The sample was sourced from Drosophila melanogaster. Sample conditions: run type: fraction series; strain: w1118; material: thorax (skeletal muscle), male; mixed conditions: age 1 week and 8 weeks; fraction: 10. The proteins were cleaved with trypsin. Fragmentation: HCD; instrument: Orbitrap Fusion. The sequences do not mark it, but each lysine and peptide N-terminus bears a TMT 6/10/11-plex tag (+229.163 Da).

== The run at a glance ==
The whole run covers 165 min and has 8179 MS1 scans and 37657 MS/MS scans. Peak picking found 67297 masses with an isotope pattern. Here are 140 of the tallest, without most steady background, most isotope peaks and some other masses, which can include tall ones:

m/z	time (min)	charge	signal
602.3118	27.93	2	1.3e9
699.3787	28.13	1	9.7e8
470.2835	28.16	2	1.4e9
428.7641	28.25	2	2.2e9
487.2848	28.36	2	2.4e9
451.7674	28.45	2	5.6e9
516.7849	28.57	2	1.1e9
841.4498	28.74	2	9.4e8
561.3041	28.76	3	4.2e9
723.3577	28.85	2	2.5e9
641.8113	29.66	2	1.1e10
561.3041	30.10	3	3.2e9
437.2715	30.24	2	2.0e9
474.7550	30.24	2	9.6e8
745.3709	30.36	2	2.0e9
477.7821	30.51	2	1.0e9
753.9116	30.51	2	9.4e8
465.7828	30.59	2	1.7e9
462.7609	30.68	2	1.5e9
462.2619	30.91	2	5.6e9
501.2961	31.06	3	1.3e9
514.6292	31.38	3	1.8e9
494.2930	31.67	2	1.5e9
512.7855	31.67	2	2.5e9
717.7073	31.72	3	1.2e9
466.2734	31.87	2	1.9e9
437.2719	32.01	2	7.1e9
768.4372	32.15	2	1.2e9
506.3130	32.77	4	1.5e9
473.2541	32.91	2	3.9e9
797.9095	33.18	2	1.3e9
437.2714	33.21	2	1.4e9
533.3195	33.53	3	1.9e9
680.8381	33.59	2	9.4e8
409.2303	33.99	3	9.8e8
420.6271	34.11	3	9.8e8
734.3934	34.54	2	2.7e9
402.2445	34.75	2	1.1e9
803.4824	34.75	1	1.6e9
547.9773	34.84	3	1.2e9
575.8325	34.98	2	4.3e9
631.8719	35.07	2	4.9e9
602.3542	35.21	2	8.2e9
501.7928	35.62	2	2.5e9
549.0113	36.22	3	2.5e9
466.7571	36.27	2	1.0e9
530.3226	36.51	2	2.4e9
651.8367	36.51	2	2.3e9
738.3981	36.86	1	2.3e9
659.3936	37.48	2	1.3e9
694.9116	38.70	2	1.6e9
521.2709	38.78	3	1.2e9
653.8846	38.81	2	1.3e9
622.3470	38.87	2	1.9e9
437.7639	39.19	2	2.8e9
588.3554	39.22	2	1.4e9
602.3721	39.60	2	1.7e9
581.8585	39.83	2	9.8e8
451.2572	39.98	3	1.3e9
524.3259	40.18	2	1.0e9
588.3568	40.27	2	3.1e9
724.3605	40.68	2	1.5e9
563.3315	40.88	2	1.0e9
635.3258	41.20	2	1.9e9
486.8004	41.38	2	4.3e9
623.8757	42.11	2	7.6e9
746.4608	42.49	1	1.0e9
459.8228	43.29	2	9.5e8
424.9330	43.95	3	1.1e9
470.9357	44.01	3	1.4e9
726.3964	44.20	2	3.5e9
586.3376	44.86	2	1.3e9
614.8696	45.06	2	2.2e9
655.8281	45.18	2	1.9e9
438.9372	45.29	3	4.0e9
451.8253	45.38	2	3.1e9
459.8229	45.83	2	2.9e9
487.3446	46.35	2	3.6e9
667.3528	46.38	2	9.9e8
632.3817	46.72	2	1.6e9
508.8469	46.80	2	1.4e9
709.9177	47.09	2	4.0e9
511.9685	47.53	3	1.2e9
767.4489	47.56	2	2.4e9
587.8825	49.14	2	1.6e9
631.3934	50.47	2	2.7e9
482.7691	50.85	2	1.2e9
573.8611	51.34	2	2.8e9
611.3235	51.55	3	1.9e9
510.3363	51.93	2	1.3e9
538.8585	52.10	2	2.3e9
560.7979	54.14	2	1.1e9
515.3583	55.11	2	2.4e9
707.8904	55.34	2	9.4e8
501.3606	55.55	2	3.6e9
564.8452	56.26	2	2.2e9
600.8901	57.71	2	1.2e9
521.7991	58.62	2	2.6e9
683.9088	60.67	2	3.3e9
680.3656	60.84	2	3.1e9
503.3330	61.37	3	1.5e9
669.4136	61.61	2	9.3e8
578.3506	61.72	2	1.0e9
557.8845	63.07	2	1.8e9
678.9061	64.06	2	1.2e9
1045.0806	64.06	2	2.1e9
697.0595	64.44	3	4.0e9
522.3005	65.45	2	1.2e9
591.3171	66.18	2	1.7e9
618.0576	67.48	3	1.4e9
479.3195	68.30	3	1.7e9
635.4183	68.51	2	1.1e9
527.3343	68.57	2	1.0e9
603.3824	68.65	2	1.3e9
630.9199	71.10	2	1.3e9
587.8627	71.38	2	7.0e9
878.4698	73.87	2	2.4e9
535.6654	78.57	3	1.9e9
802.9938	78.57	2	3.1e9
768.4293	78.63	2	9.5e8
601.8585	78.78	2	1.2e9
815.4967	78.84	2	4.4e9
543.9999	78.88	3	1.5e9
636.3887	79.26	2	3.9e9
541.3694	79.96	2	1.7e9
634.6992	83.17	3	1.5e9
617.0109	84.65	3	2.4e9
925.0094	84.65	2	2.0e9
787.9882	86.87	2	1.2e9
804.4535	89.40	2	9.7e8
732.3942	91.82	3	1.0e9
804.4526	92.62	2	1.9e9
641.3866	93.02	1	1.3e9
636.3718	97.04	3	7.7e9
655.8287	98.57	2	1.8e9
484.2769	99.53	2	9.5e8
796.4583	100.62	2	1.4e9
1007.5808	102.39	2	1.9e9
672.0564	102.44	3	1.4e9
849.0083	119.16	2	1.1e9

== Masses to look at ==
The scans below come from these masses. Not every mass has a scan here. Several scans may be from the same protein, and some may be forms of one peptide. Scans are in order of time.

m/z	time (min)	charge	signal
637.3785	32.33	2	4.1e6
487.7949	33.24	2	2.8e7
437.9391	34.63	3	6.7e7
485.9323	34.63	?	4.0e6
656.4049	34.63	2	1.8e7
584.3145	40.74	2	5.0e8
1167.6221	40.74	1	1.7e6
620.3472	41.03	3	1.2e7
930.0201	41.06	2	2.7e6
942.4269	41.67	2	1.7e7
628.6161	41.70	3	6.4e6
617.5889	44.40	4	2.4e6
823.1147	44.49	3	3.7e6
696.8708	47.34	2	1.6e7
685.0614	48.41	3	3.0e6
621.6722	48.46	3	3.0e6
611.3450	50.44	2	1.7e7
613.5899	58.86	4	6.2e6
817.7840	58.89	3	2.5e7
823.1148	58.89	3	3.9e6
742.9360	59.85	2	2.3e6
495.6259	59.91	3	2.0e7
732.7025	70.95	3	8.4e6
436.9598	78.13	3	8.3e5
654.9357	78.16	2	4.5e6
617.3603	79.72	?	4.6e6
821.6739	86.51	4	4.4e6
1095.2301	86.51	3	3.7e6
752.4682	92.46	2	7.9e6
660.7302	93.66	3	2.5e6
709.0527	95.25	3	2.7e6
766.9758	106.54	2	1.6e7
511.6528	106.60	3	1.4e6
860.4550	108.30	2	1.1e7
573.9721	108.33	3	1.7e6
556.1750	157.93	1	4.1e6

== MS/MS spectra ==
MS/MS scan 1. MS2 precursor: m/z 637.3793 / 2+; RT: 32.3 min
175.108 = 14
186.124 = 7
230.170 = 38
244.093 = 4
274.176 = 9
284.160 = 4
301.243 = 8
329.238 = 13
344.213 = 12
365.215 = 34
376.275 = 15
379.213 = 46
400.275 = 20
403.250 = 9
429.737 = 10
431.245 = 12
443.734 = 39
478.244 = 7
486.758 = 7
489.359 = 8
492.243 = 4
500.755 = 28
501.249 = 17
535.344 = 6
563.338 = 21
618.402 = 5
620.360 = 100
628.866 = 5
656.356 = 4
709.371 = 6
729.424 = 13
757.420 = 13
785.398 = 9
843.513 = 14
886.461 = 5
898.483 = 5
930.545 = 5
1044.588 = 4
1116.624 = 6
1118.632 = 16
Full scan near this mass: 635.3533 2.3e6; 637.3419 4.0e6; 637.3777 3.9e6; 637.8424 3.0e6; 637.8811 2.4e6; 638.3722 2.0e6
Matched peaks: y1 +K (376.275), y2 +I (489.359), y3 +E (618.402), y5 +PQ (843.513), y6 +S (930.545), b1 +N (344.213), b2 +S (431.245), b4 +PQ (656.356), b5 +E (785.398), b6 +I (898.483), a2 (403.250), p-NH3²⁺ (628.866), tag ion (230.170)
Sequences that fit:
* NSPQEIK, probability 0.99
From: RE23868p (Dmel\CG6295, Q9VB93)

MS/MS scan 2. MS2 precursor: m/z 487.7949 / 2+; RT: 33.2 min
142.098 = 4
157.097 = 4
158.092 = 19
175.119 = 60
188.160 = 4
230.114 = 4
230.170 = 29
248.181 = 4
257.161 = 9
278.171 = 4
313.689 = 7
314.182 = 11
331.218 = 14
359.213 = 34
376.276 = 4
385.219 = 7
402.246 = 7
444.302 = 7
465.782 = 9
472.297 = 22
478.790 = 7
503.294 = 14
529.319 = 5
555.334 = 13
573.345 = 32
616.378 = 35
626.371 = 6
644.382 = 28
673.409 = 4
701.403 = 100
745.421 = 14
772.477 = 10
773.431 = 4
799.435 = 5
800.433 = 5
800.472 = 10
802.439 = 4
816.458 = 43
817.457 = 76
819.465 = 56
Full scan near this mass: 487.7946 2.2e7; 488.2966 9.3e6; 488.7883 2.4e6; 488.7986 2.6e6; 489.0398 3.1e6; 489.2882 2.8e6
Matched peaks: y1 +R (175.119), y4 +AGV (402.246), y5 +T (503.294), y6 +I (616.378), b1 +E (359.213), b2 +I (472.297), b3 +T (573.345), b4 +A (644.382), b5 +G (701.403), b6 +V (800.472), y1-NH3 (158.092), y2-NH3 (257.161), y3-NH3 (314.182), y4-NH3 (385.219), b3-H2O (555.334), b4-H2O (626.371), a1 (331.218), a2 (444.302), a5 (673.409), a6 (772.477), p-H2O²⁺ (478.790), GV internal (157.097), TAG internal (230.114), tag ion (230.170)
Sequences that fit:
* EITAGVR, probability 0.99
From: Cathepsin F (CtsF, Q9VN93)

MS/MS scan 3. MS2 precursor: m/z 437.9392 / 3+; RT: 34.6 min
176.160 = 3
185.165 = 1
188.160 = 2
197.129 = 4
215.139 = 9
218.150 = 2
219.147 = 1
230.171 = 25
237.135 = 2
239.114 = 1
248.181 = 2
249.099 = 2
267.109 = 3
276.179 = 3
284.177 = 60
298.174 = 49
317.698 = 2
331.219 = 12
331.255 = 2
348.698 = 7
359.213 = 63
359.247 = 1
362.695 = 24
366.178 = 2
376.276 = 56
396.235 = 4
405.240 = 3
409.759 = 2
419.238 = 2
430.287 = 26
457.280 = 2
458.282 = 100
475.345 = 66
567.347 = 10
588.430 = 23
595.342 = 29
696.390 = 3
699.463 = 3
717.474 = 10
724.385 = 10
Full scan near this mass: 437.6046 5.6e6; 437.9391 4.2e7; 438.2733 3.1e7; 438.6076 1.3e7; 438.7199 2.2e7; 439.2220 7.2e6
Matched peaks: y1 +K (376.276), y2 +V (475.345), y3 +I (588.430), y4 +E (717.474), b1 +E (359.213), b2 +V (458.282), b3 +H (595.342), b3²⁺ (298.174), b4 +E (724.385), b4²⁺ (362.695), b5²⁺ +I (419.238), y1-NH3 (359.247), y4-H2O (699.463), a1 (331.219), a2 (430.287), a3 (567.347), a4 (696.390), VH internal (237.135), HE-CO internal (239.114), HE-H2O internal (249.099), HE internal (267.109), VHE internal (366.178), tag ion (230.171)
Sequences that fit:
* EVHEIVK, probability 0.99
From: Transcription initiation factor IIA subunit 2 (TfIIA-S, P52656)

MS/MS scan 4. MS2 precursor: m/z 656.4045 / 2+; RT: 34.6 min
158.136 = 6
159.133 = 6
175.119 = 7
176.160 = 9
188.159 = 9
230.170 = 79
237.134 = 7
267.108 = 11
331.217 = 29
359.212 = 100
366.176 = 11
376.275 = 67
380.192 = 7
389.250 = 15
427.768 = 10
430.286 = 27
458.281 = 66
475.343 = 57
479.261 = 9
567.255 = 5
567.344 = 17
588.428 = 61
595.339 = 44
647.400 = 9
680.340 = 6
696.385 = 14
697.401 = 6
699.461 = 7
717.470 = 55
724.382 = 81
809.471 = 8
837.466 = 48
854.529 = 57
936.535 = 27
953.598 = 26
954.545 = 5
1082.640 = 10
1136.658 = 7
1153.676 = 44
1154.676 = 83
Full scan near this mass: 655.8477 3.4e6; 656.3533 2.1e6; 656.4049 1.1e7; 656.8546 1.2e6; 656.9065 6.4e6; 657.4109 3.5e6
The same neutral mass as scan 3, at another charge and at about the same time. The peaks in common include scan 3's b1, b2, b3, b4, y1, y2, y3 and y4.
Matched peaks: y1 +K (376.275), y2 +V (475.343), y3 +I (588.428), y4 +E (717.470), y5 +H (854.529), y5²⁺ (427.768), y6 +V (953.598), b1 +E (359.212), b2 +V (458.281), b3 +H (595.339), b4 +E (724.382), b5 +I (837.466), b6 +V (936.535), y4-H2O (699.461), a1 (331.217), a2 (430.286), a3 (567.344), a4 (696.385), a5 (809.471), p-H2O²⁺ (647.400), VH internal (237.134), HE internal (267.108), VHE internal (366.176), HEI internal (380.192), VHEI internal (479.261), tag ion (230.170)
Sequences that fit:
* EVHEIVK, probability 0.99
From: Transcription initiation factor IIA subunit 2 (TfIIA-S, P52656)

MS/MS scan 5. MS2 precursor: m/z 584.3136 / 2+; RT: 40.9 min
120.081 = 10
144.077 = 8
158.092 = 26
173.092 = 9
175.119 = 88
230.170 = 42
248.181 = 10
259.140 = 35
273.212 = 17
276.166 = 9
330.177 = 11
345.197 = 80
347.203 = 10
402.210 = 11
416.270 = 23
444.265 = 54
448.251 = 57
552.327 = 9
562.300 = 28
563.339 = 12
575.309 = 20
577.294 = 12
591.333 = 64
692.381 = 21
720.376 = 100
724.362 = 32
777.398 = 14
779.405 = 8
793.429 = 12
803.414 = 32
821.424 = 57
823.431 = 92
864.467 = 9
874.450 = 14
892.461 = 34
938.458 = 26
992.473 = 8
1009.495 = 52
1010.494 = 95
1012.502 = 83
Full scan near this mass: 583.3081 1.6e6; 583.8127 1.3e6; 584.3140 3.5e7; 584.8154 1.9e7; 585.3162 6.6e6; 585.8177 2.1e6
Matched peaks: y1 +R (175.119), y2 +T (276.166), y3 +A (347.203), y4 +T (448.251), y5 +E (577.294), y6 +F (724.362), y7 +V (823.431), b1 +D (345.197), b2 +V (444.265), b3 +F (591.333), b4 +E (720.376), b5 +T (821.424), b6 +A (892.461), y1-NH3 (158.092), y2-NH3 (259.140), y3-NH3 (330.177), b5-H2O (803.414), b6-H2O (874.450), a2 (416.270), a3 (563.339), a4 (692.381), a5 (793.429), a6 (864.467), p-H2O²⁺ (575.309), TA internal (173.092), Imm-F (120.081), tag ion (230.170)
Sequences that fit:
* DVFETATR, probability 0.99
From: Ras-like GTP-binding protein Rho1 (Rho1, P48148)

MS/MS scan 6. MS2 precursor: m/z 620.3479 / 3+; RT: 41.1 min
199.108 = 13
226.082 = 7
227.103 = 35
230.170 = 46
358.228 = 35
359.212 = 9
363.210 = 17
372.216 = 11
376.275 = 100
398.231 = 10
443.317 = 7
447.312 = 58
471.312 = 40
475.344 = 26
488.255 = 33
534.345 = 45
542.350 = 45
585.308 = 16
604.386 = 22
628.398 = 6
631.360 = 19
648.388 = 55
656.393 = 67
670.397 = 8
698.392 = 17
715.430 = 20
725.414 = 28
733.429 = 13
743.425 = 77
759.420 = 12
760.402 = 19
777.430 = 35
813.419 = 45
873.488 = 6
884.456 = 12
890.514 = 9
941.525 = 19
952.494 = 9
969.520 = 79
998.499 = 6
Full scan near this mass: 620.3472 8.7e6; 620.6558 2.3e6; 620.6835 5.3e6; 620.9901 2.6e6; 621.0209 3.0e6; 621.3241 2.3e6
Matched peaks: y1 +K (376.275), y2 +A (447.312), y3 +S (534.345), y4 +N (648.388), y5 +E (777.430), y6 +I (890.514), b1 +Q (358.228), b2 +I (471.312), b3 +A (542.350), b4 +N (656.393), b5 +S (743.425), b7 +PE (969.520), y4-NH3 (631.360), y5-H2O (759.420), y5-NH3 (760.402), y6-NH3 (873.488), b5-H2O (725.414), b7-NH3 (952.494), a2 (443.317), a4 (628.398), a5 (715.430), a7 (941.525), PE-CO internal (199.108), PE internal (227.103), tag ion (230.170)
Sequences that fit:
* QIANSPEIENSAK, probability 0.99
From: FXNA-like protease (Dmel\CG11961, Q4U2G8)

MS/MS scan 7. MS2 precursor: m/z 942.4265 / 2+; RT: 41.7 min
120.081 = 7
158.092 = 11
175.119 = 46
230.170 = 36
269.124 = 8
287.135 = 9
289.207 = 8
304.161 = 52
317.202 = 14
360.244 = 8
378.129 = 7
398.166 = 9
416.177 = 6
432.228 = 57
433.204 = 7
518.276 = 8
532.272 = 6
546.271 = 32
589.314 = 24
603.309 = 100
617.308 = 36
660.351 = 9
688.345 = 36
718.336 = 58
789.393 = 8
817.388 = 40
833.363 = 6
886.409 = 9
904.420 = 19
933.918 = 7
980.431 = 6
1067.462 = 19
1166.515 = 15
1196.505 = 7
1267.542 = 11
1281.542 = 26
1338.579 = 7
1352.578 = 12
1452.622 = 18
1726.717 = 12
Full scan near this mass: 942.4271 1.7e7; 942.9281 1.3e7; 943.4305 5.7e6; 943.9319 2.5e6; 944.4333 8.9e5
Matched peaks: y1 +R (175.119), y2 +E (304.161), y3 +E (433.204), y4 +V (532.272), y5 +A (603.309), y6 +D (718.336), y7 +D (833.363), y8 +F (980.431), y9 +S (1067.462), y10 +E (1196.505), y11 +A (1267.542), y12 +A (1338.579), y13 +N (1452.622), b1 +S (317.202), b2 +D (432.228), b3 +N (546.271), b4 +A (617.308), b5 +A (688.345), b6 +E (817.388), b7 +S (904.420), b9 +FD (1166.515), b10 +D (1281.542), b11 +A (1352.578), y1-NH3 (158.092), y2-NH3 (287.135), y3-NH3 (416.177), b7-H2O (886.409), a1 (289.207), a3 (518.276), a4 (589.314), a5 (660.351), a6 (789.393), p-NH3²⁺ (933.918), FDD internal (378.129), Imm-F (120.081), tag ion (230.170)
Sequences that fit:
* SDNAAESFDDAVEER, probability 0.99
From: Chromatin assembly factor 1 p55 subunit (Caf1-55, Q24572)

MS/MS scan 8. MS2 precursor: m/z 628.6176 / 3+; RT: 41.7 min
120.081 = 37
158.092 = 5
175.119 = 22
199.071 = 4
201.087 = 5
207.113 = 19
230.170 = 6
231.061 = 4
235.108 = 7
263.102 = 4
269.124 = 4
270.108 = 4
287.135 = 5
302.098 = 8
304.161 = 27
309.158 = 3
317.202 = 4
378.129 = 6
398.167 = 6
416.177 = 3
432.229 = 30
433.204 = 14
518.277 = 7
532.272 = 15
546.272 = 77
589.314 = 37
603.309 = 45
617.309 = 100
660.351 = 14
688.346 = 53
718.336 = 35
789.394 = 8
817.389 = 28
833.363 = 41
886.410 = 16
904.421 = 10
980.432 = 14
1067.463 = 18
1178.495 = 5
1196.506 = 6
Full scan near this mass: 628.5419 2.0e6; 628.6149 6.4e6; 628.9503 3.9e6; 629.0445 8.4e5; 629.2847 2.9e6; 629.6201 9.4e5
The same neutral mass as scan 7, at another charge and at about the same time. Shared peaks include scan 7's y3, y4, y5, y6, y7, y8, y9 and y10.
Matched peaks: y1 +R (175.119), y2 +E (304.161), y3 +E (433.204), y4 +V (532.272), y5 +A (603.309), y6 +D (718.336), y7 +D (833.363), y8 +F (980.432), y9 +S (1067.463), y10 +E (1196.506), b1 +S (317.202), b2 +D (432.229), b3 +N (546.272), b4 +A (617.309), b5 +A (688.346), b6 +E (817.389), b7 +S (904.421), y1-NH3 (158.092), y2-NH3 (287.135), y3-NH3 (416.177), y10-H2O (1178.495), b7-H2O (886.410), a3 (518.277), a4 (589.314), a5 (660.351), a6 (789.394), AE internal (201.087), SF-CO internal (207.113), DD internal (231.061), SF internal (235.108), FD internal (263.102), DDA internal (302.098), FDD internal (378.129), Imm-F (120.081), tag ion (230.170)
Sequences that fit:
* SDNAAESFDDAVEER, probability 0.99
From: Chromatin assembly factor 1 p55 subunit (Caf1-55, Q24572)

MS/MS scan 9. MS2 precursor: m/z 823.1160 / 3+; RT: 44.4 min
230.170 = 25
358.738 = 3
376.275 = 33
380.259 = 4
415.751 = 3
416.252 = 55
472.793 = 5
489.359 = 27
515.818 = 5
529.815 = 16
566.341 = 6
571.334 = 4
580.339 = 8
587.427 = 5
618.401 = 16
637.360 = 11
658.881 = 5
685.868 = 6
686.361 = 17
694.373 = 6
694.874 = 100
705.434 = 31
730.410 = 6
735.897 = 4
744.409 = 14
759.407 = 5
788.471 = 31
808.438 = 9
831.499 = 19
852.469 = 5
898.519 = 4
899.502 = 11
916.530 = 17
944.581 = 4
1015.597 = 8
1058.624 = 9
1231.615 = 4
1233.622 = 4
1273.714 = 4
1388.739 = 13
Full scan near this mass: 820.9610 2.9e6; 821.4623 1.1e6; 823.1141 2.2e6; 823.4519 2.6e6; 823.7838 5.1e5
Matched peaks: y1 +K (376.275), y2 +L (489.359), y3 +E (618.401), y4 +S (705.434), y5 +M[+15.9949] (852.469), b1 +K (587.427), b2²⁺ +E (358.738), b3 +D (831.499), b3²⁺ (416.252), b4 +I (944.581), b4²⁺ (472.793), b5 +N (1058.624), b5²⁺ (529.815), b6²⁺ +T (580.339), b7 +N (1273.714), b7²⁺ (637.360), b8 +D (1388.739), b8²⁺ (694.874), b9²⁺ +V (744.409), b10²⁺ +Q (808.438), y5-CH4SO (788.471), y6-CH4SO (916.530), y7-CH4SO (1015.597), b6-H2O²⁺ (571.334), b8-H2O²⁺ (685.868), b8-NH3²⁺ (686.361), b9-NH3²⁺ (735.897), tag ion (230.170)
Sequences that fit:
* KEDINTNDVQM[+15.9949]SELK, probability 0.99
From: Dynamin associated protein 160, isoform D (Dap160, M9ND00)

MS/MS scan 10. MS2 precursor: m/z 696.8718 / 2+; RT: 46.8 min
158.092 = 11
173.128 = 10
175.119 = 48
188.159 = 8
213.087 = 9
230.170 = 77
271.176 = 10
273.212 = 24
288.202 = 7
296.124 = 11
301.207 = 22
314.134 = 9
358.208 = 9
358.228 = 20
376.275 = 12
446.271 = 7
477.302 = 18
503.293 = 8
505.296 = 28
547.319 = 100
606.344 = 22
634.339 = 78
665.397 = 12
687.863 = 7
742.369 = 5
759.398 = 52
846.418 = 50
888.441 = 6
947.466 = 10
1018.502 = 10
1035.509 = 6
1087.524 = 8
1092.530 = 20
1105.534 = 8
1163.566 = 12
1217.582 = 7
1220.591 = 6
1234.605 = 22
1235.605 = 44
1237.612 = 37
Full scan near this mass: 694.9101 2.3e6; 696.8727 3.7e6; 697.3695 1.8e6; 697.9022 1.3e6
Matched peaks: y1 +R (175.119), y2 +L (288.202), y4 +AS (446.271), y5 +T (547.319), y7 +PD (759.398), y8 +E (888.441), y9 +F (1035.509), y10 +G (1092.530), b1 +A (301.207), b2 +G (358.228), b3 +F (505.296), b4 +E (634.339), b6 +PD (846.418), b7 +T (947.466), b8 +A (1018.502), b9 +S (1105.534), y1-NH3 (158.092), y2-NH3 (271.176), y3-NH3 (358.208), y7-NH3 (742.369), b9-H2O (1087.524), a1 (273.212), a3 (477.302), a4 (606.344), p-H2O²⁺ (687.863), PD internal (213.087), PDT-H2O internal (296.124), PDT internal (314.134), tag ion (230.170)
Sequences that fit:
* AGFEPDTASLR, probability 0.99
From: UNC93-like protein (CG4928, Q9Y115)

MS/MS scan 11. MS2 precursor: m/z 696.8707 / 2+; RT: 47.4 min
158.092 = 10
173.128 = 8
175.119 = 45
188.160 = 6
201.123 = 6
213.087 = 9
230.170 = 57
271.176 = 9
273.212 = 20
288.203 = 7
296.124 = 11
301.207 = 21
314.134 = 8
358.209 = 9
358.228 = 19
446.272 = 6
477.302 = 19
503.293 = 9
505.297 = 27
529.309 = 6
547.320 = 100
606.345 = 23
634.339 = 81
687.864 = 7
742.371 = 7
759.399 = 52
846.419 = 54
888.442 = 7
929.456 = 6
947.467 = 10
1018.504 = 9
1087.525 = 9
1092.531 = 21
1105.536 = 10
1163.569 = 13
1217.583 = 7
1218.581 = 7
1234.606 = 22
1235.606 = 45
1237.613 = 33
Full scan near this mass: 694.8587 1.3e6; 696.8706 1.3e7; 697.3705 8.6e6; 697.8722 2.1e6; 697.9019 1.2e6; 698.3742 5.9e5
The same precursor as scan 10. Shared peaks include scan 10's b9, y1, y2, y4, y5, y7, y8 and y10.
Matched peaks: y1 +R (175.119), y2 +L (288.203), y4 +AS (446.272), y5 +T (547.320), y7 +PD (759.399), y8 +E (888.442), y10 +GF (1092.531), b1 +A (301.207), b2 +G (358.228), b3 +F (505.297), b4 +E (634.339), b6 +PD (846.419), b7 +T (947.467), b8 +A (1018.504), b9 +S (1105.536), y1-NH3 (158.092), y2-NH3 (271.176), y3-NH3 (358.209), y5-H2O (529.309), y7-NH3 (742.371), b7-H2O (929.456), b9-H2O (1087.525), a1 (273.212), a3 (477.302), a4 (606.345), p-H2O²⁺ (687.864), SL-CO internal (173.128), SL internal (201.123), PD internal (213.087), PDT-H2O internal (296.124), PDT internal (314.134), tag ion (230.170)
Sequences that fit:
* AGFEPDTASLR, probability 0.99
From: UNC93-like protein (CG4928, Q9Y115)

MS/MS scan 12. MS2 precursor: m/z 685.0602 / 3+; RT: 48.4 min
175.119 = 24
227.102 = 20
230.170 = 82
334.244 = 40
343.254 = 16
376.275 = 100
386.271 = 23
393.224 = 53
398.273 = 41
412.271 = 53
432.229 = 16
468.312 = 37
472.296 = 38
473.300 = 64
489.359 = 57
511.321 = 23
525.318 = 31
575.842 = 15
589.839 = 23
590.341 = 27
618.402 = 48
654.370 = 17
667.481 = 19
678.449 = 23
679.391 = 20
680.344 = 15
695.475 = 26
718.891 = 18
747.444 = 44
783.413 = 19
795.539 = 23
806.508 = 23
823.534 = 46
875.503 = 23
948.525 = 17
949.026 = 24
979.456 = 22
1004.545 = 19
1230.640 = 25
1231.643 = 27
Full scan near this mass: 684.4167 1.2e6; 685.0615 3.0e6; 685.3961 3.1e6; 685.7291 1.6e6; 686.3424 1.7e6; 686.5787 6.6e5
Matched peaks: y1 +K (376.275), y2 +L (489.359), y3 +E (618.402), y4 +E (747.444), y5 +Q (875.503), y6 +E (1004.545), y8 +PE (1230.640), b1 +R (386.271), b4 +VPI (695.475), b5 +Q (823.534), b5²⁺ (412.271), b7²⁺ +PE (525.318), b8²⁺ +E (589.839), b2-NH3 (468.312), b4-NH3 (678.449), b5-NH3 (806.508), a4 (667.481), a5 (795.539), p-NH3³⁺ (679.391), PE internal (227.102), tag ion (230.170), b8²⁺+i (590.341), y8+i (1231.643)
Sequences that fit:
* RVPIQPEEQEELK, probability 0.99
From: Uncharacterized protein, isoform C (Dmel\CG8028, A8JUR0)

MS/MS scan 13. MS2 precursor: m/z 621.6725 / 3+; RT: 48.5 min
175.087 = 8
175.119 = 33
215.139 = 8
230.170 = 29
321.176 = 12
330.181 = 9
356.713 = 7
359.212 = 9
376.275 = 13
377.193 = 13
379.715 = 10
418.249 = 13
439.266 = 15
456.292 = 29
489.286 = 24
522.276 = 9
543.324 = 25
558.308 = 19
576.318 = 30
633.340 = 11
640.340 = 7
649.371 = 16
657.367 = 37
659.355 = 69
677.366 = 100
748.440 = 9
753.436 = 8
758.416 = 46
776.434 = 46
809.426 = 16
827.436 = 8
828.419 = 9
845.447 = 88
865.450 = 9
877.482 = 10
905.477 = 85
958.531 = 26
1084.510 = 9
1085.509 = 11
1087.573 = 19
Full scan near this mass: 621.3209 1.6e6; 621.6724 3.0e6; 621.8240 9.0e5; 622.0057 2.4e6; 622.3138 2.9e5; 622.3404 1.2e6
Matched peaks: y1 +R (175.119), y4 +PAL (456.292), y5 +S (543.324), y6 +N (657.367), y7 +T (758.416), y7²⁺ (379.715), y8 +S (845.447), y9 +I (958.531), y10 +E (1087.573), b2 +ST (418.249), b3 +A (489.286), b4 +S (576.318), b5 +T (677.366), b6 +V (776.434), b7 +E (905.477), y4-NH3 (439.266), y6-NH3 (640.340), y8-H2O (827.436), y8-NH3 (828.419), b4-H2O (558.308), b5-H2O (659.355), a5 (649.371), a6 (748.440), a7 (877.482), tag ion (230.170)
Sequences that fit:
* STASTVEISTNSPALR, probability 0.99
From: Transporter (CG15279, B6CLF8)

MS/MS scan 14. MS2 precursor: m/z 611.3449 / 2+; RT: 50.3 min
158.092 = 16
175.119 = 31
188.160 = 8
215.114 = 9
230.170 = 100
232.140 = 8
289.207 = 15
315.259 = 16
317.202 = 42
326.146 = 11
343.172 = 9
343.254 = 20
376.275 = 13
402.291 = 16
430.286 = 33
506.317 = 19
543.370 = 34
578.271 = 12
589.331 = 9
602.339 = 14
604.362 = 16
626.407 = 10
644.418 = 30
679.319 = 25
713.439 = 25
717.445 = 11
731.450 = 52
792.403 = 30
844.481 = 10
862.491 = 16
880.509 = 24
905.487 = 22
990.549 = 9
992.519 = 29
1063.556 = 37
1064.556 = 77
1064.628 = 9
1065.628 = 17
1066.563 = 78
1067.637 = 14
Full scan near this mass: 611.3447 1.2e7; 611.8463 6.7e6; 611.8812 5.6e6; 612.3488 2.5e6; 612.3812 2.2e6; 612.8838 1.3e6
Matched peaks: y1 +R (175.119), y2 +G (232.140), y5 +SMQ (578.271), y6 +T (679.319), y7 +L (792.403), y8 +I (905.487), b1 +S (317.202), b2 +I (430.286), b3 +L (543.370), b4 +T (644.418), b5 +S (731.450), b6 +M (862.491), b7 +Q (990.549), y1-NH3 (158.092), y2-NH3 (215.114), y3-NH3 (343.172), b4-H2O (626.407), b5-H2O (713.439), b6-H2O (844.481), a1 (289.207), a2 (402.291), p-H2O²⁺ (602.339), tag ion (230.170)
Sequences that fit:
* SILTSMQGR, probability 0.99
From: GM04645p (Ugt302C1, Q9VGT3)

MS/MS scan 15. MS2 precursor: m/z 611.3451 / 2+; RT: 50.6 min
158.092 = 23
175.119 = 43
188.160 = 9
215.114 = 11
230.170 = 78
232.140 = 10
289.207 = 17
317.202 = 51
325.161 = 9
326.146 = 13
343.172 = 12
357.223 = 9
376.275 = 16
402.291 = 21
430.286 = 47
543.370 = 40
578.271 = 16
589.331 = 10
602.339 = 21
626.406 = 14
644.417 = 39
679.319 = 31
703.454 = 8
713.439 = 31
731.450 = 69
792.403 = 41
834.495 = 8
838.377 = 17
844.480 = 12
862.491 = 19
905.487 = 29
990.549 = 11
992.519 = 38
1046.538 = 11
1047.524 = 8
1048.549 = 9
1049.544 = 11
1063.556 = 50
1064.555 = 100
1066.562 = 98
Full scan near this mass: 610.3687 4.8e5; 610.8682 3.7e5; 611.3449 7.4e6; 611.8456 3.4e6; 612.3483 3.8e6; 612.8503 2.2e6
Same precursor as scan 14 and at about the same time. Recurring here: scan 14's b6, b7, y1, y2, y5, y6, y7 and y8.
Matched peaks: y1 +R (175.119), y2 +G (232.140), y5 +SMQ (578.271), y6 +T (679.319), y7 +L (792.403), y8 +I (905.487), b1 +S (317.202), b2 +I (430.286), b3 +L (543.370), b4 +T (644.417), b5 +S (731.450), b6 +M (862.491), b7 +Q (990.549), y1-NH3 (158.092), y2-NH3 (215.114), y3-NH3 (343.172), b4-H2O (626.406), b5-H2O (713.439), b6-H2O (844.480), a1 (289.207), a2 (402.291), a5 (703.454), a6 (834.495), p-H2O²⁺ (602.339), tag ion (230.170)
Sequences that fit:
* SILTSMQGR, probability 0.99
From: GM04645p (Ugt302C1, Q9VGT3)

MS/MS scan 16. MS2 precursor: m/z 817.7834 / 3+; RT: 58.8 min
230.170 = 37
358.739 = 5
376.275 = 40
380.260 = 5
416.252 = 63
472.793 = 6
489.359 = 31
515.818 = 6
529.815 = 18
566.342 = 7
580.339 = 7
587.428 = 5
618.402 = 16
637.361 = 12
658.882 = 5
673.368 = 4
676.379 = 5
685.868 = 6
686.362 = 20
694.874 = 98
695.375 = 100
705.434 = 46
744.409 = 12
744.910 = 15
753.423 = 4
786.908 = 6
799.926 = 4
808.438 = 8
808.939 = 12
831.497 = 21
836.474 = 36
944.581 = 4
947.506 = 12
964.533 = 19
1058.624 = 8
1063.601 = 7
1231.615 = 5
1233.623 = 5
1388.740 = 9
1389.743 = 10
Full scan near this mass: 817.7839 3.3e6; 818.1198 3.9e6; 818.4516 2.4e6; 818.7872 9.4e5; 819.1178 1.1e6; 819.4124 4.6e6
Compared with scan 9, the neutral mass is about 16.00 Da lighter. Recurring here: that scan's b8, b8²⁺, b9²⁺, b10²⁺, y1, y2, y3 and y4. Moved by the same mass: scan 9's y5 to 836.474.
Matched peaks: y1 +K (376.275), y2 +L (489.359), y3 +E (618.402), y4 +S (705.434), y5 +M (836.474), y6 +Q (964.533), y7 +V (1063.601), b1 +K (587.428), b2²⁺ +E (358.739), b3 +D (831.497), b3²⁺ (416.252), b4 +I (944.581), b4²⁺ (472.793), b5 +N (1058.624), b5²⁺ (529.815), b6²⁺ +T (580.339), b7²⁺ +N (637.361), b8 +D (1388.740), b8²⁺ (694.874), b9²⁺ +V (744.409), b10²⁺ +Q (808.438), y6-NH3 (947.506), b8-H2O²⁺ (685.868), b8-NH3²⁺ (686.362), b10-NH3²⁺ (799.926), tag ion (230.170), b8²⁺+i (695.375), b9²⁺+i (744.910), b10²⁺+i (808.939), b8+i (1389.743)
Sequences that fit:
* KEDINTNDVQMSELK, probability 0.99
From: Dynamin associated protein 160, isoform D (Dap160, M9ND00)

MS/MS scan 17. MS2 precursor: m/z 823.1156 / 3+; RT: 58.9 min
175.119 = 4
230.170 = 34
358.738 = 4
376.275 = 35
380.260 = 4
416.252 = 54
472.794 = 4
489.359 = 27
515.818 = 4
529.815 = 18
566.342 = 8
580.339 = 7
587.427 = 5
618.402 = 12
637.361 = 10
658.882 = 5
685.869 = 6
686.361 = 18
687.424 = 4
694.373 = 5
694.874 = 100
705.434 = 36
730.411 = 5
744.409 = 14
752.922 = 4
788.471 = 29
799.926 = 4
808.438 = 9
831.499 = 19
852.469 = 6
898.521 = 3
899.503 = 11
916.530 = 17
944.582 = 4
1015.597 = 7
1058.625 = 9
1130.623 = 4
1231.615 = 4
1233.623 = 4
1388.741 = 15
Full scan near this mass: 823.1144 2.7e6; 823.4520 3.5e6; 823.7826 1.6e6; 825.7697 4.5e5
Same precursor as scan 9, but 15 min later. The peaks in common include scan 9's b8²⁺, b9²⁺, b10²⁺, y1, y2, y3, y4 and y5.
Matched peaks: y1 +K (376.275), y2 +L (489.359), y3 +E (618.402), y4 +S (705.434), y5 +M[+15.9949] (852.469), b1 +K (587.427), b2²⁺ +E (358.738), b3 +D (831.499), b3²⁺ (416.252), b4 +I (944.582), b4²⁺ (472.794), b5 +N (1058.625), b5²⁺ (529.815), b6²⁺ +T (580.339), b7²⁺ +N (637.361), b8 +D (1388.741), b8²⁺ (694.874), b9²⁺ +V (744.409), b10²⁺ +Q (808.438), y4-H2O (687.424), y5-CH4SO (788.471), y6-CH4SO (916.530), y7-CH4SO (1015.597), y8-CH4SO (1130.623), b8-H2O²⁺ (685.869), b8-NH3²⁺ (686.361), b10-NH3²⁺ (799.926), tag ion (230.170)
Sequences that fit:
* KEDINTNDVQM[+15.9949]SELK, probability 0.99
From: Dynamin associated protein 160, isoform D (Dap160, M9ND00)

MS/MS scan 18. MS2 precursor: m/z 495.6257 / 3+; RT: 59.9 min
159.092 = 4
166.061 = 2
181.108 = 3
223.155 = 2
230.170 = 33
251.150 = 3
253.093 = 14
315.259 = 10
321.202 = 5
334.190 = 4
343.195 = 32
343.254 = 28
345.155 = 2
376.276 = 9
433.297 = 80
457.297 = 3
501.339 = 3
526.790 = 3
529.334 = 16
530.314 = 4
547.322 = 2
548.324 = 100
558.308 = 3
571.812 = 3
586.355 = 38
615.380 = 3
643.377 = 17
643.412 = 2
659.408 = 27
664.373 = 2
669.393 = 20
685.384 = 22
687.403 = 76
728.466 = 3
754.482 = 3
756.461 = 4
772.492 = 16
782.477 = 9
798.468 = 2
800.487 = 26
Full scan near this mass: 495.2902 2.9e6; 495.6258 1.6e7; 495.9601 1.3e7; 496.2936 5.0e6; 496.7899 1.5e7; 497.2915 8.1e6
Matched peaks: y1 +K (376.276), y2 +G (433.297), y3 +D (548.324), y4 +H (685.384), y4²⁺ (343.195), y5 +L (798.468), y8²⁺ +WGT (571.812), b1 +L (343.254), b2 +W (529.334), b3 +G (586.355), b4 +T (687.403), b5 +L (800.487), b7²⁺ +HD (526.790), y3-H2O (530.314), y4-H2O²⁺ (334.190), b4-H2O (669.393), b5-H2O (782.477), a1 (315.259), a2 (501.339), a4 (659.408), a5 (772.492), LH-CO internal (223.155), LH internal (251.150), HD internal (253.093), WGT internal (345.155), Imm-W (159.092), tag ion (230.170)
Sequences that fit:
* LWGTLHDGK, probability 0.99
From: GH28833p (CG2640, Q9VI66)

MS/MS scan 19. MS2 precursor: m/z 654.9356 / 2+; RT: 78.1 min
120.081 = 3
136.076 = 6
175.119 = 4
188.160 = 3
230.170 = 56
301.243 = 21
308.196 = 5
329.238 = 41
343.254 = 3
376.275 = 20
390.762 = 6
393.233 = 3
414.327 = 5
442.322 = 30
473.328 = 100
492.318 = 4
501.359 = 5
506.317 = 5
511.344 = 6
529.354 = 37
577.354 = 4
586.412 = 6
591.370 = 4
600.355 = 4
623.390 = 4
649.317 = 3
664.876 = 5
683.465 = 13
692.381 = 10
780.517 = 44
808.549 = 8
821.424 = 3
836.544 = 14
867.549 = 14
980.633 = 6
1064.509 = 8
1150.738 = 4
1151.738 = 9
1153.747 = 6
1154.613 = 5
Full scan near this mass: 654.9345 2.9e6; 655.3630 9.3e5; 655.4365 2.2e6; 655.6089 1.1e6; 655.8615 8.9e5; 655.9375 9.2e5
Matched peaks: y1 +K (376.275), y2 +P (473.328), y3 +I (586.412), y4 +P (683.465), y5 +P (780.517), y5²⁺ (390.762), y7 +TV (980.633), b1 +V (329.238), b3 +TV (529.354), b6 +PPI (836.544), b3-H2O (511.344), a1 (301.243), a3 (501.359), a6 (808.549), PPI internal (308.196), tag ion (230.170)
Sequences that fit:
* VTVPPIPK, probability 0.99
From: Uncharacterized protein (Dmel\CG42446, Q8INB5)

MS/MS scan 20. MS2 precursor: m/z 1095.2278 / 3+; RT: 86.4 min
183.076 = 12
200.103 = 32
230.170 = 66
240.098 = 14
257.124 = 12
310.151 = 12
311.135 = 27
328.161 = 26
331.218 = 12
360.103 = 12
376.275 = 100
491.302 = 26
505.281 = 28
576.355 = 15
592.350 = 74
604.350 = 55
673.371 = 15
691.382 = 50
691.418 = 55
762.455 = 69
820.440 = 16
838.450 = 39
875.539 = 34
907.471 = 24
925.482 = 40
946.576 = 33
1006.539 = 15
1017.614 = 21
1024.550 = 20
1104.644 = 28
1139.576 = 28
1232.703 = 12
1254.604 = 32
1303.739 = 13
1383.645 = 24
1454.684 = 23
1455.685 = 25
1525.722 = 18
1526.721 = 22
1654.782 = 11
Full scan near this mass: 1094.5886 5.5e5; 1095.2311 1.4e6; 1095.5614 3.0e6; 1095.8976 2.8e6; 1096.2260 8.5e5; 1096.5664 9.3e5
Matched peaks: y1 +K (376.275), y2 +D (491.302), y3 +T (592.350), y4 +V (691.418), y5 +A (762.455), y6 +L (875.539), y7 +A (946.576), y8 +A (1017.614), y9 +S (1104.644), y10 +Q (1232.703), y11 +A (1303.739), b1 +T (331.218), b3 +SS (505.281), b4 +V (604.350), b5 +S (691.382), b6 +F (838.450), b7 +S (925.482), b8 +V (1024.550), b9 +D (1139.576), b10 +D (1254.604), b11 +E (1383.645), b12 +A (1454.684), b13 +A (1525.722), b5-H2O (673.371), b6-H2O (820.440), b7-H2O (907.471), b8-H2O (1006.539), a4 (576.355), AQ internal (200.103), QQ internal (257.124), AQQ internal (328.161), DDE internal (360.103), tag ion (230.170), b12+i (1455.685), b13+i (1526.721)
Sequences that fit:
* TSSVSFSVDDEAAQQAQAQSAALAVTDK, probability 0.99
From: Oxidation resistance protein 1 (mtd, A0A0B4K620)

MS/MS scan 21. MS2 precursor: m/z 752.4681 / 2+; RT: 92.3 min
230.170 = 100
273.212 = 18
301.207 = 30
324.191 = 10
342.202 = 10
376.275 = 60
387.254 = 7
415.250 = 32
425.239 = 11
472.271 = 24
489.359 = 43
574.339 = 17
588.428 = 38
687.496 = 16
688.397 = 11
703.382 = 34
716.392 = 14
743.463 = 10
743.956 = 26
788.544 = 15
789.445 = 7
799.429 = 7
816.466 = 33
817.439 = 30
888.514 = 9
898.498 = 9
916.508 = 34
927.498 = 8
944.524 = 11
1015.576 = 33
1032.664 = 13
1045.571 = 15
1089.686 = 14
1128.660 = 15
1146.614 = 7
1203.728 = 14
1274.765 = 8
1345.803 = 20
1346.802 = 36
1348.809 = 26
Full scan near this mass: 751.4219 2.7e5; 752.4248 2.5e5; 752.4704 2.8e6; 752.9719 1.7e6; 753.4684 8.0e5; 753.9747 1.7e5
Matched peaks: y1 +K (376.275), y2 +L (489.359), y3 +V (588.428), y4 +V (687.496), y5 +T (788.544), y7 +PF (1032.664), y8 +G (1089.686), y9 +N (1203.728), b1 +A (301.207), b2 +N (415.250), b3 +G (472.271), b5 +PF (716.392), b6 +T (817.439), b7 +V (916.508), b8 +V (1015.576), b9 +L (1128.660), b6-H2O (799.429), b7-H2O (898.498), a1 (273.212), a2 (387.254), a5 (688.397), a6 (789.445), a7 (888.514), p-H2O²⁺ (743.463), p-NH3²⁺ (743.956), tag ion (230.170)
Sequences that fit:
* ANGPFTVVLK, probability 0.99
From: RH63796p (CG3246, Q8SXV8)

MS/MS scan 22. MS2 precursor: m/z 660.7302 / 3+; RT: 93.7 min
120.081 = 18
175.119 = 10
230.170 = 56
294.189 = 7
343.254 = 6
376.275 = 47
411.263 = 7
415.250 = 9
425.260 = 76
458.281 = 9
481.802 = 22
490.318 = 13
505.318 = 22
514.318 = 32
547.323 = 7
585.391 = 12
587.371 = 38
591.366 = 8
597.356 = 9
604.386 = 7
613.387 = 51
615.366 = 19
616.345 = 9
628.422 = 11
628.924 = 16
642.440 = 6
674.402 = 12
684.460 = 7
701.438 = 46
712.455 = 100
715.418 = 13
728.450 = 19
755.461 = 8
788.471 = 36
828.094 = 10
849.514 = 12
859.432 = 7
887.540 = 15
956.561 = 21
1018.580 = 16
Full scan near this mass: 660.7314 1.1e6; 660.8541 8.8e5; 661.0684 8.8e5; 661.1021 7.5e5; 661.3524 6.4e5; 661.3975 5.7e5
Matched peaks: y1 +K (376.275), y2 +E (505.318), y3 +V (604.386), y4 +P (701.438), y5 +S (788.471), y6 +V (887.540), y7 +M (1018.580), b3 +GLN (514.318), b4 +V (613.387), b5 +V (712.455), b6 +H (849.514), b6²⁺ (425.260), b7²⁺ +I (481.802), b8²⁺ +M (547.323), a4 (585.391), a5 (684.460), tag ion (230.170)
Sequences that fit:
* GLNVVHIMVSPVEK, probability 0.98
From: MIP05965p (Dmel\CG43235, C1C3H6)

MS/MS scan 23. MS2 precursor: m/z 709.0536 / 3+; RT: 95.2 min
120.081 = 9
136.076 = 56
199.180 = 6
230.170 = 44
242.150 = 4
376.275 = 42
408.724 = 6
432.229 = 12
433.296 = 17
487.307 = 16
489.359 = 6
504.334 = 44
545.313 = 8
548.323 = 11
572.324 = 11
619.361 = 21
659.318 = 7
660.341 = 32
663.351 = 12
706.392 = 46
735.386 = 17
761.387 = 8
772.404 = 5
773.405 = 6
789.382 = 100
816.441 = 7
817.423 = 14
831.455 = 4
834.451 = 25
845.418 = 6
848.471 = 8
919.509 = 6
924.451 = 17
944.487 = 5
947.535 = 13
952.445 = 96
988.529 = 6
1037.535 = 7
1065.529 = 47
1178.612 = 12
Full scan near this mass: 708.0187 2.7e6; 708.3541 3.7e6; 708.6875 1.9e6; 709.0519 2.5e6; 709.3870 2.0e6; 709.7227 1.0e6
Matched peaks: y1 +K (376.275), y2 +Q (504.334), y3 +D (619.361), y4 +S (706.392), y5 +Q (834.451), y6 +L (947.535), b2 +SD (432.229), b3 +L (545.313), b4 +D (660.341), b5 +E (789.382), b6 +Y (952.445), b7 +L (1065.529), b8 +L (1178.612), y2-NH3 (487.307), y5-H2O (816.441), y5-NH3 (817.423), y5-H2O²⁺ (408.724), a5 (761.387), a6 (924.451), a7 (1037.535), LQ internal (242.150), Imm-Y (136.076), tag ion (230.170)
Sequences that fit:
* SDLDEYLLLQSDQK, probability 0.99
From: Vesicle transport protein (CG33635-RA, A8E718)

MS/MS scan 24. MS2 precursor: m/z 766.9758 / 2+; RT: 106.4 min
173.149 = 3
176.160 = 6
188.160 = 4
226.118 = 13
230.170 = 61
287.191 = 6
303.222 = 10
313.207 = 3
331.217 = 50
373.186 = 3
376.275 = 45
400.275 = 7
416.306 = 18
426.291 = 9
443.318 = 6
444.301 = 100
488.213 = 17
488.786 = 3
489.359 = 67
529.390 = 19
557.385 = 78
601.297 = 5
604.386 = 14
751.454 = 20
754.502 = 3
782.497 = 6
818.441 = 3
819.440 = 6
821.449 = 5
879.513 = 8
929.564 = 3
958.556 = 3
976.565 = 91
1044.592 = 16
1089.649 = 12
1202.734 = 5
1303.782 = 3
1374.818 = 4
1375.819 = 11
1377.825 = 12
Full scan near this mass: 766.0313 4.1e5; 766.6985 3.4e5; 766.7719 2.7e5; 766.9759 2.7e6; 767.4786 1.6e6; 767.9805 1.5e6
Matched peaks: y1 +K (376.275), y2 +I (489.359), y3 +D (604.386), y4 +F (751.454), y5 +Q (879.513), y6 +P (976.565), y6²⁺ (488.786), y7 +L (1089.649), y8 +L (1202.734), b1 +T (331.217), b2 +L (444.301), b3 +L (557.385), b5 +PQ (782.497), b6 +F (929.564), b7 +D (1044.592), y6-H2O (958.556), b2-H2O (426.291), a1 (303.222), a2 (416.306), a3 (529.390), a5 (754.502), PQ internal (226.118), PQF internal (373.186), PQFD internal (488.213), PQFDI internal (601.297), tag ion (230.170)
Sequences that fit:
* TLLPQFDIK, probability 0.99
From: Probable aminoacyl tRNA synthase complex-interacting multifunctional protein 2 (AIMP2, Q9VUR3)

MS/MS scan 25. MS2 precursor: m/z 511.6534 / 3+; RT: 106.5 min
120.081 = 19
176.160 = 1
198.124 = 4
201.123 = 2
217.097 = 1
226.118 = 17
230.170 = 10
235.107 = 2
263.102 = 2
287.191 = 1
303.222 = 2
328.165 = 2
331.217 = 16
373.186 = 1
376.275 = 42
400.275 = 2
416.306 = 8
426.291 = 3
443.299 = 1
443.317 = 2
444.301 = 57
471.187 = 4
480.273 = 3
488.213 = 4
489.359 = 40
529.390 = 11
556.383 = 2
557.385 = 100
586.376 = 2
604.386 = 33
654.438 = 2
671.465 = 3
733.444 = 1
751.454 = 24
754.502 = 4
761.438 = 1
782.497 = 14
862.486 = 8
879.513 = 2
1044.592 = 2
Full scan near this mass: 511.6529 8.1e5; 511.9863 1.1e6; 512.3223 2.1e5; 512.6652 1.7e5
The same neutral mass as scan 24, in a different charge state and at about the same time. Recurring here: that scan's b3, b5, b7, y1, y2, y3, y4 and y5.
Matched peaks: y1 +K (376.275), y2 +I (489.359), y3 +D (604.386), y4 +F (751.454), y5 +Q (879.513), b1 +T (331.217), b2 +L (444.301), b3 +L (557.385), b4 +P (654.438), b5 +Q (782.497), b7 +FD (1044.592), y3-H2O (586.376), y4-H2O (733.444), y5-NH3 (862.486), y6-NH3²⁺ (480.273), b2-H2O (426.291), a1 (303.222), a2 (416.306), a3 (529.390), a5 (754.502), PQ-CO internal (198.124), PQ internal (226.118), FD-CO internal (235.107), FD internal (263.102), PQF internal (373.186), PQFD internal (488.213), Imm-F (120.081), tag ion (230.170)
Sequences that fit:
* TLLPQFDIK, probability 0.99
From: Probable aminoacyl tRNA synthase complex-interacting multifunctional protein 2 (AIMP2, Q9VUR3)

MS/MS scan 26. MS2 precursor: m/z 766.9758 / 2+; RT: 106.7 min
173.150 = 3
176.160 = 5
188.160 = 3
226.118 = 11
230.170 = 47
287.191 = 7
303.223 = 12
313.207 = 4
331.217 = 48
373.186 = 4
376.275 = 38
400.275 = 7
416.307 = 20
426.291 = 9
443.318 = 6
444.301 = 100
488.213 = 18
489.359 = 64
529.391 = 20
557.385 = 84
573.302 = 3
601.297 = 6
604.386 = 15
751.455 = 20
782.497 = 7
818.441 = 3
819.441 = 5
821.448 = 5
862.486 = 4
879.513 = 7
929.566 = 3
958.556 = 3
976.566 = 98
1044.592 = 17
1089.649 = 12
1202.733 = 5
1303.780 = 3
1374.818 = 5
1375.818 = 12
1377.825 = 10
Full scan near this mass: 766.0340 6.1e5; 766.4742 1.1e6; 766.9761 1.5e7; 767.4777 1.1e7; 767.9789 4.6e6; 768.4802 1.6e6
Same precursor as scan 24 and at about the same time. The peaks in common include that scan's y1, y2, y3, y4, y5, y6, y7 and y8.
Matched peaks: y1 +K (376.275), y2 +I (489.359), y3 +D (604.386), y4 +F (751.455), y5 +Q (879.513), y6 +P (976.566), y7 +L (1089.649), y8 +L (1202.733), b1 +T (331.217), b2 +L (444.301), b3 +L (557.385), b5 +PQ (782.497), b6 +F (929.566), b7 +D (1044.592), y5-NH3 (862.486), y6-H2O (958.556), b2-H2O (426.291), a1 (303.223), a2 (416.307), a3 (529.391), PQ internal (226.118), PQF internal (373.186), PQFD internal (488.213), PQFDI internal (601.297), tag ion (230.170)
Sequences that fit:
* TLLPQFDIK, probability 0.99
From: Probable aminoacyl tRNA synthase complex-interacting multifunctional protein 2 (AIMP2, Q9VUR3)

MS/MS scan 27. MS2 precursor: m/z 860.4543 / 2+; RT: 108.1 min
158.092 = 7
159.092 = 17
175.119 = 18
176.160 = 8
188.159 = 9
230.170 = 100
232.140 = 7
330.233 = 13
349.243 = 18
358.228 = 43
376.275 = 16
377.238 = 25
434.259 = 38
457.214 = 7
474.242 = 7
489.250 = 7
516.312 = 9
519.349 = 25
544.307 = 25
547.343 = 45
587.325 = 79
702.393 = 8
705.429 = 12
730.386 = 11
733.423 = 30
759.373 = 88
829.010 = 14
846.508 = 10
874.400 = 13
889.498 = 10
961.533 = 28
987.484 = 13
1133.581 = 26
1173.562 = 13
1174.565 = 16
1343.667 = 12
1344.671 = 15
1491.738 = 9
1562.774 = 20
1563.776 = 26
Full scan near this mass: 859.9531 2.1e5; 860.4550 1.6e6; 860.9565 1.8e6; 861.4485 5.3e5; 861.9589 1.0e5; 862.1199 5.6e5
Matched peaks: y1 +R (175.119), y2 +G (232.140), y4 +NQ (474.242), y5 +L (587.325), y7 +GD (759.373), y8 +D (874.400), y9 +L (987.484), y10 +W (1173.562), y12 +GL (1343.667), b1 +F (377.238), b2 +G (434.259), b3 +L (547.343), b4 +W (733.423), b5 +L (846.508), b6 +D (961.533), b8 +GD (1133.581), y1-NH3 (158.092), y4-NH3 (457.214), a1 (349.243), a3 (519.349), a4 (705.429), Imm-W (159.092), tag ion (230.170), y10+i (1174.565), y12+i (1344.671)
Sequences that fit:
* FGLWLDGDLNQGR, probability 0.99
From: Oxidation resistance protein 1 (mtd, A0A0B4K620)

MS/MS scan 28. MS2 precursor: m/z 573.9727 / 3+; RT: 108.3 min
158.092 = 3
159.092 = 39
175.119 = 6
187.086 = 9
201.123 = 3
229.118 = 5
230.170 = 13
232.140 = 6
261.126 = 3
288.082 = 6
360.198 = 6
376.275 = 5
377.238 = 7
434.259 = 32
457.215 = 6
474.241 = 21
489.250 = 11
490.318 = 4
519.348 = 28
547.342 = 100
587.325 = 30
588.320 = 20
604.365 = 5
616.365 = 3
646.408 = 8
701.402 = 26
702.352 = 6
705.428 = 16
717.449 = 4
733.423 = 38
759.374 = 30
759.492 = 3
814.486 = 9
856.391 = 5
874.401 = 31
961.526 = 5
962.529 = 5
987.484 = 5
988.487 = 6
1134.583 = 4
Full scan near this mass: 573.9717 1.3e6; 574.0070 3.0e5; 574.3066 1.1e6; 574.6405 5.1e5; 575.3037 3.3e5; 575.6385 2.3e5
The same neutral mass as scan 27, at another charge and at about the same time. Shared peaks include scan 27's b6, y1, y2, y4, y5, y7, y8 and y9.
Matched peaks: y1 +R (175.119), y2 +G (232.140), y3 +Q (360.198), y4 +N (474.241), y5 +L (587.325), y6 +D (702.352), y7 +G (759.374), y8 +D (874.401), y9 +L (987.484), b1 +F (377.238), b2 +G (434.259), b3 +L (547.342), b4 +W (733.423), b6 +LD (961.526), y1-NH3 (158.092), y4-NH3 (457.215), y8-H2O (856.391), a3 (519.348), a4 (705.428), LD-CO internal (201.123), LD internal (229.118), DGD internal (288.082), Imm-W (159.092), tag ion (230.170), b6+i (962.529), y9+i (988.487)
Sequences that fit:
* FGLWLDGDLNQGR, probability 0.99
From: Oxidation resistance protein 1 (mtd, A0A0B4K620)
Probably co-isolated: GSDVIIM[+15.9949]LVGNK (3+, m/z 574.01): y1 (376.275), b3 (489.250), y2 (490.318), b4 (588.320), y4 (646.408), b5 (701.402), y5 (759.492), b6 (814.486)

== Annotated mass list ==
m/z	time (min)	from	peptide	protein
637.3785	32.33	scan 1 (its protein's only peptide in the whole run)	NSPQEIK	RE23868p (Q9VB93) (rests on one peptide)
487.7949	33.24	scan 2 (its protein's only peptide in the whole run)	EITAGVR	CtsF (rests on one peptide)
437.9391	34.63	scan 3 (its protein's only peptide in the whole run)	EVHEIVK	TfIIA-S (rests on one peptide)
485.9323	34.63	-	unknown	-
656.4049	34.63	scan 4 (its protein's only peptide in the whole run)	EVHEIVK	TfIIA-S (rests on one peptide)
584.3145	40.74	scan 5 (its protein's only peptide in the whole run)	DVFETATR	Rho1 (rests on one peptide)
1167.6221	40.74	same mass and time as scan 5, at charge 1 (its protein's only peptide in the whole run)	DVFETATR	Rho1 (rests on one peptide)
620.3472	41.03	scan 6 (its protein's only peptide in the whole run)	QIANSPEIENSAK	FXNA-like protease (Q4U2G8) (rests on one peptide)
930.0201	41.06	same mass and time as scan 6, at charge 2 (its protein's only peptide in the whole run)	QIANSPEIENSAK	FXNA-like protease (Q4U2G8) (rests on one peptide)
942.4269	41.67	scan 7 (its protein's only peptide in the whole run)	SDNAAESFDDAVEER	Caf1-55 (rests on one peptide)
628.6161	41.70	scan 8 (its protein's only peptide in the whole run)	SDNAAESFDDAVEER	Caf1-55 (rests on one peptide)
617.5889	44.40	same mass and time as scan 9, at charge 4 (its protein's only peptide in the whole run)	KEDINTNDVQM[+15.9949]SELK	Dap160 (rests on one peptide)
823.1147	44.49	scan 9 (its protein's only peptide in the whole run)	KEDINTNDVQM[+15.9949]SELK	Dap160 (rests on one peptide)
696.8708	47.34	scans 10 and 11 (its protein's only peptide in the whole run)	AGFEPDTASLR	CG4928 (rests on one peptide)
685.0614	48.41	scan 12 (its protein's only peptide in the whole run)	RVPIQPEEQEELK	Uncharacterized protein, isoform C (A8JUR0) (rests on one peptide)
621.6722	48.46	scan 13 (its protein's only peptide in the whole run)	STASTVEISTNSPALR	Transporter (B6CLF8) (rests on one peptide)
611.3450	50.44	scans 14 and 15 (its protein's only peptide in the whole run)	SILTSMQGR	Ugt302C1 (rests on one peptide)
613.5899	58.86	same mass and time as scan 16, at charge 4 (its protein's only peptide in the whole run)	KEDINTNDVQMSELK	Dap160 (rests on one peptide)
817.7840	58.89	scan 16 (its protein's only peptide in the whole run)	KEDINTNDVQMSELK	Dap160 (rests on one peptide)
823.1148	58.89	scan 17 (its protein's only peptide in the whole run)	KEDINTNDVQM[+15.9949]SELK	Dap160 (rests on one peptide)
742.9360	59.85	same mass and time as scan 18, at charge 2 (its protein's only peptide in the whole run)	LWGTLHDGK	GH28833p (Q9VI66) (rests on one peptide)
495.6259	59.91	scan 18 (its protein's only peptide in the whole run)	LWGTLHDGK	GH28833p (Q9VI66) (rests on one peptide)
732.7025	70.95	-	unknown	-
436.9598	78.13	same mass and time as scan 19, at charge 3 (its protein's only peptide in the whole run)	VTVPPIPK	Uncharacterized protein (Q8INB5) (rests on one peptide)
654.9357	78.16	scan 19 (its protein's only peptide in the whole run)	VTVPPIPK	Uncharacterized protein (Q8INB5) (rests on one peptide)
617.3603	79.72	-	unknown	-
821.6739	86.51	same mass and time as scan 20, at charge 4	TSSVSFSVDDEAAQQAQAQSAALAVTDK	mtd
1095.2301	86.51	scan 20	TSSVSFSVDDEAAQQAQAQSAALAVTDK	mtd
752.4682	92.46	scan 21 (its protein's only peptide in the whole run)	ANGPFTVVLK	RH63796p (Q8SXV8) (rests on one peptide)
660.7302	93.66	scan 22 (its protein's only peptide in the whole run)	GLNVVHIMVSPVEK	MIP05965p (C1C3H6) (rests on one peptide)
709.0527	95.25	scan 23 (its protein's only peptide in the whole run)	SDLDEYLLLQSDQK	Vesicle transport protein (A8E718) (rests on one peptide)
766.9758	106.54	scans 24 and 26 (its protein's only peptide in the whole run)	TLLPQFDIK	AIMP2 (rests on one peptide)
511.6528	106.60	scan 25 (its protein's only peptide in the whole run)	TLLPQFDIK	AIMP2 (rests on one peptide)
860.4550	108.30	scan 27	FGLWLDGDLNQGR	mtd
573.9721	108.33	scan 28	FGLWLDGDLNQGR	mtd
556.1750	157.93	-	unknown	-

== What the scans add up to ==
- Scans 20, 27 and 28: 2 peptides of Oxidation resistance protein 1 (mtd, A0A0B4K620). These scans cover residues 811-838 and 1303-1315 of its 1344 residues.